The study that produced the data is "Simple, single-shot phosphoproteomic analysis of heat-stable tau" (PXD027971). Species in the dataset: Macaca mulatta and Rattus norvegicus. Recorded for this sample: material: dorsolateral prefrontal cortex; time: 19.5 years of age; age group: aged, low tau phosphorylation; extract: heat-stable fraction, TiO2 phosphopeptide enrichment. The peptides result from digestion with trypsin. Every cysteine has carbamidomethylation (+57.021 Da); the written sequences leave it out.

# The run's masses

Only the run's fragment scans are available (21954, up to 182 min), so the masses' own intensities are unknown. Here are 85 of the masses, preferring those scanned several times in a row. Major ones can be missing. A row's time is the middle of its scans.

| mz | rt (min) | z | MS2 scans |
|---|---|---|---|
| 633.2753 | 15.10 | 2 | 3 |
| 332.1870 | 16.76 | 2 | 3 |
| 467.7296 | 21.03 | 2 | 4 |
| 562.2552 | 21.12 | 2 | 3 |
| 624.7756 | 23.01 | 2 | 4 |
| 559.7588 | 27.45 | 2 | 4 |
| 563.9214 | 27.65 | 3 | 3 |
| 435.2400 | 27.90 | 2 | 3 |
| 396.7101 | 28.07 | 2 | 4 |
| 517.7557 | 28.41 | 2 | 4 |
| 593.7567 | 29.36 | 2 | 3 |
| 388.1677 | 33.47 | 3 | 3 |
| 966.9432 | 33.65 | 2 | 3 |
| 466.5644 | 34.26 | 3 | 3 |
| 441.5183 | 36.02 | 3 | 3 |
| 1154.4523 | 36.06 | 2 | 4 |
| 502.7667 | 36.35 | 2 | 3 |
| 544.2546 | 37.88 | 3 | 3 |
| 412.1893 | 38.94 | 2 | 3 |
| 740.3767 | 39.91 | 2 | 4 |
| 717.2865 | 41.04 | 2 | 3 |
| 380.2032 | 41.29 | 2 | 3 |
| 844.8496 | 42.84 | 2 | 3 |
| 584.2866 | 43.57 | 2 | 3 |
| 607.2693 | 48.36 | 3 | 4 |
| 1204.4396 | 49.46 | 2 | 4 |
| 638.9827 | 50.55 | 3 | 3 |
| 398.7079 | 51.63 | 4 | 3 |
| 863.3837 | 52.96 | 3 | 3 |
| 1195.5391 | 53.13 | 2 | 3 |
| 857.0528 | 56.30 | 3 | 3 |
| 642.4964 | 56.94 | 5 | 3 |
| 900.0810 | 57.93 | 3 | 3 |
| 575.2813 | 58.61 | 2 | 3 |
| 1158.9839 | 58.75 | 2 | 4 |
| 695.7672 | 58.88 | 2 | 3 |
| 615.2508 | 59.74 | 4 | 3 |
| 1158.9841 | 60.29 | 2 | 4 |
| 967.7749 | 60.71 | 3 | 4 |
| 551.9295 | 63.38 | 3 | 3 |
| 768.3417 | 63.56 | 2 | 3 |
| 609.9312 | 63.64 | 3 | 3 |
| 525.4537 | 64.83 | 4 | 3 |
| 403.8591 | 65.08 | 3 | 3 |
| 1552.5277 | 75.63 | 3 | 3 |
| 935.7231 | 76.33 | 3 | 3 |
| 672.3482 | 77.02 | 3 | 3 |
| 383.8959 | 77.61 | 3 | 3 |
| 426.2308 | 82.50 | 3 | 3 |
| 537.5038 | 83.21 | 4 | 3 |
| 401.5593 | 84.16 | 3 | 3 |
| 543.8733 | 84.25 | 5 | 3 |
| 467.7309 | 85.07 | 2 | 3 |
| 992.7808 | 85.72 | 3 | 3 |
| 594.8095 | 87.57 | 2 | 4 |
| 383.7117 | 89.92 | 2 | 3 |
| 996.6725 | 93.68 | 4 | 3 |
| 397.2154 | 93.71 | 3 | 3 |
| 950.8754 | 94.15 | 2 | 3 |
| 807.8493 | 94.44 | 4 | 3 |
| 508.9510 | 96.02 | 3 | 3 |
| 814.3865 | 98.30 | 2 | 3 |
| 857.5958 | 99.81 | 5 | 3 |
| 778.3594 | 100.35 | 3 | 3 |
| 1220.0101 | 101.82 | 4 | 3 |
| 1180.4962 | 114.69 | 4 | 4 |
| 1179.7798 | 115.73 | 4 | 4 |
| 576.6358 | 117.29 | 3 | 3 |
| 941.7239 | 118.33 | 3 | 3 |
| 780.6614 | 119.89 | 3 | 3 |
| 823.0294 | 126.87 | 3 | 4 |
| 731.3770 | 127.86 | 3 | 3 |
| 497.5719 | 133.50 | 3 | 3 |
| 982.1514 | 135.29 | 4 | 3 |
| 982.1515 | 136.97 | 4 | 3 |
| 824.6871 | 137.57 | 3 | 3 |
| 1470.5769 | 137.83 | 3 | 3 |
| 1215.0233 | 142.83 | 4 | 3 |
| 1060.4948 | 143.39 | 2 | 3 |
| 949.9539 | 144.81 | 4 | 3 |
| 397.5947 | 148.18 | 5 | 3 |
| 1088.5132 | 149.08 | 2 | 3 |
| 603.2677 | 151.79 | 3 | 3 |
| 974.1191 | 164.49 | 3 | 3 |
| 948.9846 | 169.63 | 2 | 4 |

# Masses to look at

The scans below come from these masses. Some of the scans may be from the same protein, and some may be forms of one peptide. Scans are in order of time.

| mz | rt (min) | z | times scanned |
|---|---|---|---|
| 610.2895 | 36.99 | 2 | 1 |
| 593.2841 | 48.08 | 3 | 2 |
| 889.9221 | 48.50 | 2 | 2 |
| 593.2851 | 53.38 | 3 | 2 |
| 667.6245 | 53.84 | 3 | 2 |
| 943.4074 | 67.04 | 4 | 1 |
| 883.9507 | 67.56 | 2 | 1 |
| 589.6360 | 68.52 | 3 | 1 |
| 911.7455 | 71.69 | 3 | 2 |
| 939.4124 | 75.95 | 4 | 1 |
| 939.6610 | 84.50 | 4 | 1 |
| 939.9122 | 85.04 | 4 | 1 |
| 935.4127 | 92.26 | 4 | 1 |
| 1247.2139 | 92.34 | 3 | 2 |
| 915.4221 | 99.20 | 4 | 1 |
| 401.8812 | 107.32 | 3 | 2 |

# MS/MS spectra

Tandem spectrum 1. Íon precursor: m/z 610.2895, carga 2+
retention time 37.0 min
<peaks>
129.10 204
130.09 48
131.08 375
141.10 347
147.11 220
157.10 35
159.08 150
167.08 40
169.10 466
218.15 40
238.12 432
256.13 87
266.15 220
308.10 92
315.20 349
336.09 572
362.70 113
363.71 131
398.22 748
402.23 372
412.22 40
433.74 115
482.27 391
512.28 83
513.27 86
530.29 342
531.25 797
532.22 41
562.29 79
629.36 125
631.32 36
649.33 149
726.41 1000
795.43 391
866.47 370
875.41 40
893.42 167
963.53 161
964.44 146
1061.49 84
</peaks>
Fragment matches:
147.11 → y1
218.15 → y2
315.20 → y3
402.23 → y4
530.29 → y5
629.36 → y6
726.41 → y7
363.71 → y7++
893.42 → y8
964.44 → y9
1061.49 → y10
531.25 → y10++
159.08 → b2
256.13 → b3
129.10 → y1-H2O
130.09 → y1-NH3
512.28 → y5-H2O
513.27 → y5-NH3
795.43 → y8-H3PO4
875.41 → y8-H2O
398.22 → y8-H3PO4++
866.47 → y9-H3PO4
433.74 → y9-H3PO4++
963.53 → y10-H3PO4
482.27 → y10-H3PO4++
238.12 → b3-H2O
131.08 → a2
141.10 → int AP-CO
169.10 → int AP
336.09 → int PAS[+79.9663]
532.22 → int PAS[+79.9663]PV
Leading candidate: SAPAS[+79.9663]PVQSPAK
Reliability: almost certain

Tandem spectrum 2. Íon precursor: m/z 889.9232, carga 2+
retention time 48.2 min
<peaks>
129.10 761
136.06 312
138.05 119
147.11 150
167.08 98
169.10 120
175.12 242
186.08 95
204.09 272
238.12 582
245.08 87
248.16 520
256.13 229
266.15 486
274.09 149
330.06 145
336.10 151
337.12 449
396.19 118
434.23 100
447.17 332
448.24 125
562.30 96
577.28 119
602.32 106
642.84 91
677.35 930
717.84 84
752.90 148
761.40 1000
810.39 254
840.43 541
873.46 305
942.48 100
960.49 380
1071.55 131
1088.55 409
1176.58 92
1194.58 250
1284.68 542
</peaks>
Fragment matches:
147.11 → y1
248.16 → y2
448.24 → y4
577.28 → y5
873.46 → y8
960.49 → y9
1088.55 → y10
1284.68 → y12
642.84 → y12++
810.39 → y15++
256.13 → b3
129.10 → y1-H2O
942.48 → y9-H2O
677.35 → y13-H3PO4++
761.40 → y15-H3PO4++
238.12 → b3-H2O
396.19 → b5-H3PO4
840.43 → precursor-H3PO4++
169.10 → int AP
336.10 → int PAS[+79.9663]
Leading candidate: SAPAS[+79.9663]PVQSPAKEAETK selected as M+1
Reliability: almost certain

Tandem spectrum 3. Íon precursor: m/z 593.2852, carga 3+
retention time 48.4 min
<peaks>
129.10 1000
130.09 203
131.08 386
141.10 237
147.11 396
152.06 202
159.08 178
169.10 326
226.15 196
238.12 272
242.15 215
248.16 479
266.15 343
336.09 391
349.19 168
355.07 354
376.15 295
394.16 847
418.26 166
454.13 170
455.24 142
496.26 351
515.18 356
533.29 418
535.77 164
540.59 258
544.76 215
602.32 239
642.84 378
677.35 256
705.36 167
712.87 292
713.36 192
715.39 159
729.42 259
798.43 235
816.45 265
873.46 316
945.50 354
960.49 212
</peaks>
Relative to scan 1, the neutral mass is about 558.27 Da heavier. The peaks in common include that scan's b2 and y1. Moved by the same mass, divided by the ion's charge: that scan's y3 to 873.46 (y8 here), y4 to 960.49 (y9 here), y7++ to 642.84 (y12++ here).
Fragment matches:
147.11 → y1
248.16 → y2
873.46 → y8
960.49 → y9
642.84 → y12++
540.59 → y15+++
159.08 → b2
129.10 → y1-H2O
130.09 → y1-NH3
535.77 → y10-H2O++
677.35 → y13-H3PO4++
712.87 → y14-H3PO4++
238.12 → b3-H2O
131.08 → a2
336.09 → int PAS[+79.9663]
Leading candidate: SAPAS[+79.9663]PVQSPAKEAETK
Reliability: almost certain

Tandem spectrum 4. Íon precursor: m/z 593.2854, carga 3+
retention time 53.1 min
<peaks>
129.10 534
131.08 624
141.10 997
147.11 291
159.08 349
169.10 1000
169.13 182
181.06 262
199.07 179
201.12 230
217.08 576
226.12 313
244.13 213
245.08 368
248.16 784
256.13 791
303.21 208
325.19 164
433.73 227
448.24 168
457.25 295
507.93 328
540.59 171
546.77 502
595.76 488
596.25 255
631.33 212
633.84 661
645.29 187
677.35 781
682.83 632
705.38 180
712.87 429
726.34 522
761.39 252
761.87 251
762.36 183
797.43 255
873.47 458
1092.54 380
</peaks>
The same precursor as scan 3, but 5 min later. A modification may sit on another residue here, which would move the fragments between the two sites. Recurring here: scan 3's b2, y1, y2, y8 and y15+++.
Fragment matches:
147.11 → y1
248.16 → y2
448.24 → y4
705.38 → y6
873.47 → y8
682.83 → y12++
726.34 → y13++
761.87 → y14++
540.59 → y15+++
159.08 → b2
256.13 → b3
129.10 → y1-H2O
633.84 → y12-H3PO4++
677.35 → y13-H3PO4++
712.87 → y14-H3PO4++
131.08 → a2
141.10 → int AP-CO
169.10 → int AP
325.19 → int PVQ
Leading candidate: SAPASPVQS[+79.9663]PAKEAETK
Reliability: almost certain

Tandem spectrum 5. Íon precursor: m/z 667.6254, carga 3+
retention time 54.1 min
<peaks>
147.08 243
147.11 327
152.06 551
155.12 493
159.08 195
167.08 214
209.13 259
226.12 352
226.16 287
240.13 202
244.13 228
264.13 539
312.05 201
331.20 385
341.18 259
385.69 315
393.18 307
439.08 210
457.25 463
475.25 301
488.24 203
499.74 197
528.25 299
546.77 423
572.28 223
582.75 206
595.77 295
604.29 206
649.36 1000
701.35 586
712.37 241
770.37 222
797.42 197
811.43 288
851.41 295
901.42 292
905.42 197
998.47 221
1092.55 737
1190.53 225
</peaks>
Fragment matches:
147.11 → y1
331.20 → y3
475.25 → y5
604.29 → y6
701.35 → y7
244.13 → b2
905.42 → b9
770.37 → y8-H3PO4
385.69 → y8-H3PO4++
499.74 → y10-H3PO4++
528.25 → y11-H3PO4++
226.12 → b2-H2O
Leading candidate: DKTESVTSGPMS[+79.9663]PEGSPSK
Reliability: almost certain

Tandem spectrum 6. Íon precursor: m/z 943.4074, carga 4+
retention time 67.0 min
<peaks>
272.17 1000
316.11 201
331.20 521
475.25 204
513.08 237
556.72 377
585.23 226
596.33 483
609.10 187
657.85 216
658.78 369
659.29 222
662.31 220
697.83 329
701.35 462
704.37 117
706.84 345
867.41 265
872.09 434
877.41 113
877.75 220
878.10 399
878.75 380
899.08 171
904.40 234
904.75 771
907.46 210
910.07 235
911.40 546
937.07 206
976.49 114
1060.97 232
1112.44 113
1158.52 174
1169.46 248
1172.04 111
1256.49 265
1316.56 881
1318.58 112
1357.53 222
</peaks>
Relative to scan 5, the neutral mass is about 1769.75 Da heavier. The peaks in common include that scan's y3, y5 and y7.
Fragment matches:
331.20 → y3
475.25 → y5
701.35 → y7
1112.44 → y10
556.72 → y10++
1169.46 → y11
585.23 → y11++
1256.49 → y12
1357.53 → y13
1158.52 → y12-H3PO4
Leading candidate: GLSQM[+15.9949]TTSADTDVDTSKDKTESVTSGPM[+15.9949]S[+79.9663]PEGSPSK
Reliability: about even

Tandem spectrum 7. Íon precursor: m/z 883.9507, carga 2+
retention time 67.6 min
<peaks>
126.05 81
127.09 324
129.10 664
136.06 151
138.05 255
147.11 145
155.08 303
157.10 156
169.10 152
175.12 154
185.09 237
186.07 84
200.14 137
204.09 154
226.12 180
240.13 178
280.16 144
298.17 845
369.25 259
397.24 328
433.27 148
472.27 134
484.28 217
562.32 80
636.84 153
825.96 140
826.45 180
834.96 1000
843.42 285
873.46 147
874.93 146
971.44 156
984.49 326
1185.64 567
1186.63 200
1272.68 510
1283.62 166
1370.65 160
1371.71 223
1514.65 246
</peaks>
Fragment matches:
147.11 → y1
433.27 → y4
562.32 → y5
971.44 → y8
1283.62 → y11
1370.65 → y12
185.09 → b2
298.17 → b3
397.24 → b4
484.28 → b5
129.10 → y1-H2O
873.46 → y8-H3PO4
1185.64 → y11-H3PO4
1272.68 → y12-H3PO4
636.84 → y12-H3PO4++
280.16 → b3-H2O
157.10 → a2
369.25 → a4
834.96 → precursor-H3PO4++
874.93 → precursor-H2O++
Leading candidate: SPLVSPSKS[+79.9663]LEEGTKK
Reliability: almost certain

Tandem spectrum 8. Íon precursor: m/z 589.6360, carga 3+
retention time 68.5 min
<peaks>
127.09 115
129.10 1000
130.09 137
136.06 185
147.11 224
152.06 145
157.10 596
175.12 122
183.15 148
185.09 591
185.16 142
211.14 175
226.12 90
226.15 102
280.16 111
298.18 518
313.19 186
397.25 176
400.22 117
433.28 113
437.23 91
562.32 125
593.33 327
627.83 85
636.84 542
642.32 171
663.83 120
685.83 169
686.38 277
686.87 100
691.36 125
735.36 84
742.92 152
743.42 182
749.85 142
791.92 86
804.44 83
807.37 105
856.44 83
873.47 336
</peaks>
Same neutral mass as scan 7, in a different charge state. The peaks in common include scan 7's b2, b3, b4, y1, y4 and y5.
Fragment matches:
147.11 → y1
433.28 → y4
562.32 → y5
691.36 → y6
804.44 → y7
642.32 → y11++
685.83 → y12++
735.36 → y13++
185.09 → b2
298.18 → b3
397.25 → b4
129.10 → y1-H2O
130.09 → y1-NH3
873.47 → y8-H3PO4
437.23 → y8-H3PO4++
593.33 → y11-H3PO4++
636.84 → y12-H3PO4++
686.38 → y13-H3PO4++
742.92 → y14-H3PO4++
280.16 → b3-H2O
157.10 → a2
183.15 → int PL-CO
211.14 → int PL
313.19 → int PSK
400.22 → int SPSK
743.42 → y14-H3PO4++ M+1
Leading candidate: SPLVSPSKS[+79.9663]LEEGTKK
Reliability: highly likely

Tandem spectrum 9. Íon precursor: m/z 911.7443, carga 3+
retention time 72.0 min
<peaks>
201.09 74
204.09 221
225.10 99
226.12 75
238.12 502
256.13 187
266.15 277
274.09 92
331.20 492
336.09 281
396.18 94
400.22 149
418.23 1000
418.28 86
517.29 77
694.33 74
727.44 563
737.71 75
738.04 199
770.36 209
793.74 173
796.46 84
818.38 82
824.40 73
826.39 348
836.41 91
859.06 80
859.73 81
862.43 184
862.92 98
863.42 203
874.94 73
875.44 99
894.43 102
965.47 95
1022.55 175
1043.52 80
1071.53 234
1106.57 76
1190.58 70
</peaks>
Fragment matches:
331.20 → y3
418.23 → y4
517.29 → y5
727.44 → y7
894.43 → y8
874.94 → y16++
256.13 → b3
400.22 → y4-H2O
796.46 → y8-H3PO4
1071.53 → y20-H3PO4++
238.12 → b3-H2O
396.18 → b5-H3PO4
201.09 → int EA
336.09 → int PAS[+79.9663]
875.44 → y16++ M+1
Leading candidate: SAPAS[+79.9663]PVQS[+79.9663]PAKEAETKS[+79.9663]PLVSPSK
Reliability: more likely than not
Close rivals: S[+79.9663]APASPVQS[+79.9663]PAKEAETKS[+79.9663]PLVSPSK (less likely)

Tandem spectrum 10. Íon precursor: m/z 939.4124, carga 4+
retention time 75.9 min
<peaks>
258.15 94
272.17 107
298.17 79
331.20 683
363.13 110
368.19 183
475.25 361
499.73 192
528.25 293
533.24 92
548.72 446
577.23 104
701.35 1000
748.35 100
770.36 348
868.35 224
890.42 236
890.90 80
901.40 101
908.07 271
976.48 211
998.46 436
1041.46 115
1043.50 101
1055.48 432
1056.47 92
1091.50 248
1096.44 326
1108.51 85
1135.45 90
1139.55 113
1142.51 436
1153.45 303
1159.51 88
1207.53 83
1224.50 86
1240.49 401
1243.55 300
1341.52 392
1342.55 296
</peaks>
Against scan 5, this peptide measures about 1753.77 Da heavier. The peaks in common include that scan's y3, y5 and y7.
Fragment matches:
331.20 → y3
475.25 → y5
701.35 → y7
868.35 → y8
1096.44 → y10
548.72 → y10++
1153.45 → y11
577.23 → y11++
1240.49 → y12
1341.52 → y13
1108.51 → y21++
258.15 → b3
533.24 → b5
1224.50 → b12
1207.53 → b23++
770.36 → y8-H3PO4
901.40 → y9-H3PO4
998.46 → y10-H3PO4
499.73 → y10-H3PO4++
1055.48 → y11-H3PO4
1135.45 → y11-H2O
528.25 → y11-H3PO4++
1142.51 → y12-H3PO4
1243.55 → y13-H3PO4
1056.47 → y20-NH3++
368.19 → b4-H2O
1041.46 → b20-NH3++
363.13 → int SQM[+15.9949]
Leading candidate: GLSQM[+15.9949]TTSADTDVDTSKDKTESVTSGPMS[+79.9663]PEGSPSK
Reliability: highly likely

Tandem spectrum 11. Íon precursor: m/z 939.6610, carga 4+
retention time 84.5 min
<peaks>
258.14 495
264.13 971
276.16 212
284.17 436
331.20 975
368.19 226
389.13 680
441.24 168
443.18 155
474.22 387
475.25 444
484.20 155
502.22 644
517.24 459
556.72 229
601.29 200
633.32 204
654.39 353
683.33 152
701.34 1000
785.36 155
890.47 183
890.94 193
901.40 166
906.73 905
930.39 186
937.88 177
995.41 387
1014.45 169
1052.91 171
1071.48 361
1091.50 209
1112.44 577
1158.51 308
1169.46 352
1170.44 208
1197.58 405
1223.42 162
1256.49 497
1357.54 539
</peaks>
Fragment matches:
331.20 → y3
475.25 → y5
701.34 → y7
1112.44 → y10
556.72 → y10++
1169.46 → y11
1256.49 → y12
1357.54 → y13
258.14 → b3
517.24 → b5
683.33 → y7-H2O
1014.45 → y10-H3PO4
1071.48 → y11-H3PO4
1158.51 → y12-H3PO4
368.19 → b4-H2O
474.22 → int DKTE
Leading candidate: GLSQMTTSADTDVDTSKDKTESVTSGPM[+15.9949]S[+79.9663]PEGSPSK selected as M+1
Reliability: about even
Close rivals: GLSQMTTSADTDVDTSKDKTESVTSGP[+15.9949]MS[+79.9663]PEGSPSK selected as M+1 (less likely)

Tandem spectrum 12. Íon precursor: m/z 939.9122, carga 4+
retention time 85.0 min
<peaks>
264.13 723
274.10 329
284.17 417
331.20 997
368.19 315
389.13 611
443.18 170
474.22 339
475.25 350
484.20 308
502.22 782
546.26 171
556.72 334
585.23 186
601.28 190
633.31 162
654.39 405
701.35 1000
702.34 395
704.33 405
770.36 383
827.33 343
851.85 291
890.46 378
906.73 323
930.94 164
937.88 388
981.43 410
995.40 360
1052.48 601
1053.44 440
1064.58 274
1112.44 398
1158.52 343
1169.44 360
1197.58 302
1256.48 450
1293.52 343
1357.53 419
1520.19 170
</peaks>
Fragment matches:
331.20 → y3
475.25 → y5
701.35 → y7
1112.44 → y10
556.72 → y10++
1169.44 → y11
585.23 → y11++
1256.48 → y12
1357.53 → y13
770.36 → y8-H3PO4
1158.52 → y12-H3PO4
1293.52 → y13-CH4SO
1520.19 → y30-H3PO4++
368.19 → b4-H2O
274.10 → int SAD
474.22 → int DKTE
Leading candidate: GLSQMTTSADTDVDTSKDKTESVTSGPM[+15.9949]S[+79.9663]PEGSPSK selected as M+2
Reliability: more likely than not
Close rivals: GLSQMTTSADTDVDTSKDKTESVTSGP[+15.9949]MS[+79.9663]PEGSPSK selected as M+2 (less likely)

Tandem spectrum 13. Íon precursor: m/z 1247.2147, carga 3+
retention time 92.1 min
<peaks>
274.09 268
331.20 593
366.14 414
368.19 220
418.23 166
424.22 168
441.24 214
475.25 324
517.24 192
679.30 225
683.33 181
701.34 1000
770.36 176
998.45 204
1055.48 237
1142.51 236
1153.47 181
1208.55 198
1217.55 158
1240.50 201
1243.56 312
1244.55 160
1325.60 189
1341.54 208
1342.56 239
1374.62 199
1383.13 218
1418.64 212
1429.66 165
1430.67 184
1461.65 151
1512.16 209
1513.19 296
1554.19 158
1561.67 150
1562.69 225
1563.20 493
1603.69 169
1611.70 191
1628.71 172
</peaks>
Fragment matches:
331.20 → y3
418.23 → y4
475.25 → y5
701.34 → y7
1153.47 → y11
1240.50 → y12
1341.54 → y13
1611.70 → y31++
517.24 → b5
683.33 → y7-H2O
770.36 → y8-H3PO4
998.45 → y10-H3PO4
1055.48 → y11-H3PO4
1142.51 → y12-H3PO4
1243.56 → y13-H3PO4
1429.66 → y15-H3PO4
1461.65 → y29-H3PO4++
1512.16 → y30-H3PO4++
1562.69 → y31-H3PO4++
368.19 → b4-H2O
1430.67 → y15-H3PO4 M+1
1563.20 → y31-H3PO4++ M+1
Leading candidate: GLSQMTTSADTDVDTSKDKTESVTSGPMS[+79.9663]PEGSPSK selected as M+1
Reliability: highly likely

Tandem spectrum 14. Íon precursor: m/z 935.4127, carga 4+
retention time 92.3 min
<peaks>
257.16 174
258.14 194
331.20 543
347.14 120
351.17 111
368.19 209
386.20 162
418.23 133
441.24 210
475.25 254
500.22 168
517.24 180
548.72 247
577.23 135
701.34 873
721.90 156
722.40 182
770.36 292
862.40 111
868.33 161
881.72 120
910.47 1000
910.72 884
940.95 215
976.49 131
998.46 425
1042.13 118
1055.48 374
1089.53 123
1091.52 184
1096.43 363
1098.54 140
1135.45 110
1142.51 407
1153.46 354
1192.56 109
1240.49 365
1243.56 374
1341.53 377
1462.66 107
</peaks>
Relative to scan 10, the neutral mass is about 16.00 Da lighter. The peaks in common include that scan's y7, y8, y10, y10++, y11, y11++, y12 and y13. Moved by the same mass: scan 10's b5 to 517.24.
Fragment matches:
331.20 → y3
418.23 → y4
475.25 → y5
701.34 → y7
868.33 → y8
1096.43 → y10
548.72 → y10++
1153.46 → y11
577.23 → y11++
1240.49 → y12
1341.53 → y13
258.14 → b3
386.20 → b4
517.24 → b5
770.36 → y8-H3PO4
998.46 → y10-H3PO4
1055.48 → y11-H3PO4
1135.45 → y11-H2O
1142.51 → y12-H3PO4
1243.56 → y13-H3PO4
368.19 → b4-H2O
347.14 → int SQM
Leading candidate: GLSQMTTSADTDVDTSKDKTESVTSGPMS[+79.9663]PEGSPSK
Reliability: highly likely

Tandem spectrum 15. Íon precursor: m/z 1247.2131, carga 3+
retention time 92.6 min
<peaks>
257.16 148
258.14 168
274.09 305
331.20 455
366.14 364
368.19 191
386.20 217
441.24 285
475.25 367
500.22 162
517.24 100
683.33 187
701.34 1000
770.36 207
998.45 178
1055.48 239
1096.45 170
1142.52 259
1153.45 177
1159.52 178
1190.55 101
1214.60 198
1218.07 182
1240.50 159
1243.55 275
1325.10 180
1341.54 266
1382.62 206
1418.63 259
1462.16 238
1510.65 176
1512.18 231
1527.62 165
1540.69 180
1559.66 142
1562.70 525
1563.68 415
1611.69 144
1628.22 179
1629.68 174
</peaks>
Fragment matches:
331.20 → y3
475.25 → y5
701.34 → y7
1153.45 → y11
1240.50 → y12
1341.54 → y13
1527.62 → y15
1510.65 → y29++
1611.69 → y31++
258.14 → b3
386.20 → b4
517.24 → b5
683.33 → y7-H2O
770.36 → y8-H3PO4
998.45 → y10-H3PO4
1055.48 → y11-H3PO4
1142.52 → y12-H3PO4
1243.55 → y13-H3PO4
1325.10 → y26-H3PO4++
1382.62 → y27-H3PO4++
1512.18 → y30-H3PO4++
1562.70 → y31-H3PO4++
1628.22 → y32-H3PO4++
368.19 → b4-H2O
500.22 → b5-NH3
1190.55 → b23-H2O++
1559.66 → b30-NH3++
Leading candidate: GLSQMTTSADTDVDTSKDKTESVTSGPMS[+79.9663]PEGSPSK selected as M+1
Reliability: highly likely

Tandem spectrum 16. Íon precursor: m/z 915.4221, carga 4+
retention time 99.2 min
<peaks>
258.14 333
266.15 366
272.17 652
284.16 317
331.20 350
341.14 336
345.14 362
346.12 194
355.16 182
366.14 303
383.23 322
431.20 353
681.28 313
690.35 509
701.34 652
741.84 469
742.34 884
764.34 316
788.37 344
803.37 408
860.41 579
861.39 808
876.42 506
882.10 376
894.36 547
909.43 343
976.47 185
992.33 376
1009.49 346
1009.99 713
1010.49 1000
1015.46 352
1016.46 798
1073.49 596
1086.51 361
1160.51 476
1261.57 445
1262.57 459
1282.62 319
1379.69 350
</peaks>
Against scan 14, the neutral mass is about 79.96 Da lighter. Recurring here: that scan's b3, y3 and y7. Shifted by that mass: that scan's y8 to 788.37, y10 to 1016.46, y11 to 1073.49, y12 to 1160.51, y13 to 1261.57.
Fragment matches:
331.20 → y3
701.34 → y7
788.37 → y8
1016.46 → y10
1073.49 → y11
1160.51 → y12
1261.57 → y13
258.14 → b3
1262.57 → y13 M+1
Leading candidate: GLSQMTTSADTDVDTSKDKTESVTSGPMSPEGSPSK
Reliability: about even

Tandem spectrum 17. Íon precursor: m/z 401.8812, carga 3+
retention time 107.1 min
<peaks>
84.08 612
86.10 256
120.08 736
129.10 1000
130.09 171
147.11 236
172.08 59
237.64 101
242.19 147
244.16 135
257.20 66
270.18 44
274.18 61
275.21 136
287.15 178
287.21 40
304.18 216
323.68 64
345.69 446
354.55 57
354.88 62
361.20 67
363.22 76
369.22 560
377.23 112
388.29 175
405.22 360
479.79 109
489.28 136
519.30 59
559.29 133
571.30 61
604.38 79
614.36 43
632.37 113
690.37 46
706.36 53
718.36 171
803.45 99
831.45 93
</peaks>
Fragment matches:
147.11 → y1
275.21 → y2
388.29 → y3
304.18 → b2
405.22 → b3
129.10 → y1-H2O
130.09 → y1-NH3
257.20 → y2-H2O
604.38 → y5-H3PO4
479.79 → y8-H3PO4++
287.15 → b2-NH3
571.30 → b5-H3PO4
718.36 → b6-H3PO4
831.45 → b7-H3PO4
377.23 → a3
369.22 → precursor-H3PO4+++
242.19 → int LK
84.08 → imm. K-NH3
86.10 → imm. L/I
120.08 → imm. F
Leading candidate: FRTPS[+79.9663]FLKK
Reliability: highly likely

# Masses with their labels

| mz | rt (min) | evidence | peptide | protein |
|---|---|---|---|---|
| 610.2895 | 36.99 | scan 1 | SAPAS[+79.9663]PVQSPAK | ADD2 |
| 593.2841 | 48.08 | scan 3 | SAPAS[+79.9663]PVQSPAKEAETK | ADD2 |
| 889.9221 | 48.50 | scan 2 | SAPAS[+79.9663]PVQSPAKEAETK selected as M+1 | ADD2 |
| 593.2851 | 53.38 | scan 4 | SAPASPVQS[+79.9663]PAKEAETK | ADD2 |
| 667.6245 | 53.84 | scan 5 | DKTESVTSGPMS[+79.9663]PEGSPSK | ADD2 |
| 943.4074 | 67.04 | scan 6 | GLSQM[+15.9949]TTSADTDVDTSKDKTESVTSGPM[+15.9949]S[+79.9663]PEGSPSK (uncertain) | ADD2, if the peptide is right |
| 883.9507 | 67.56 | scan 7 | SPLVSPSKS[+79.9663]LEEGTKK | ADD2 |
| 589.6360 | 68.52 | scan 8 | SPLVSPSKS[+79.9663]LEEGTKK | ADD2 |
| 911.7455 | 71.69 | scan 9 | SAPAS[+79.9663]PVQS[+79.9663]PAKEAETKS[+79.9663]PLVSPSK (site uncertain) | ADD2 |
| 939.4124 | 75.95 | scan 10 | GLSQM[+15.9949]TTSADTDVDTSKDKTESVTSGPMS[+79.9663]PEGSPSK | ADD2 |
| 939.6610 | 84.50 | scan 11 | GLSQMTTSADTDVDTSKDKTESVTSGPM[+15.9949]S[+79.9663]PEGSPSK selected as M+1 (site uncertain) | ADD2 |
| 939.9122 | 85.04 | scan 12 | GLSQMTTSADTDVDTSKDKTESVTSGPM[+15.9949]S[+79.9663]PEGSPSK selected as M+2 (site uncertain) | ADD2 |
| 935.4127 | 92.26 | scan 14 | GLSQMTTSADTDVDTSKDKTESVTSGPMS[+79.9663]PEGSPSK | ADD2 |
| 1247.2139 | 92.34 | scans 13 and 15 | GLSQMTTSADTDVDTSKDKTESVTSGPMS[+79.9663]PEGSPSK selected as M+1 | ADD2 |
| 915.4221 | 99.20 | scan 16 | GLSQMTTSADTDVDTSKDKTESVTSGPMSPEGSPSK (uncertain) | ADD2, if the peptide is right |
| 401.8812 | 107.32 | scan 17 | FRTPS[+79.9663]FLKK | ADD2 (or a close relative) |

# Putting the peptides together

- Scans 1, 2, 3, 4, 5, 7, 8, 9, 10, 11, 12, 13, 14, 15 and 17: 7 peptides of Adducin 2 (ADD2, F7CGX1). These scans cover residues 596-628, 665-700 and 709-717 of its 726 residues. 1 of the peptides could also come from a close relative. Scans 6 and 16 may belong here too.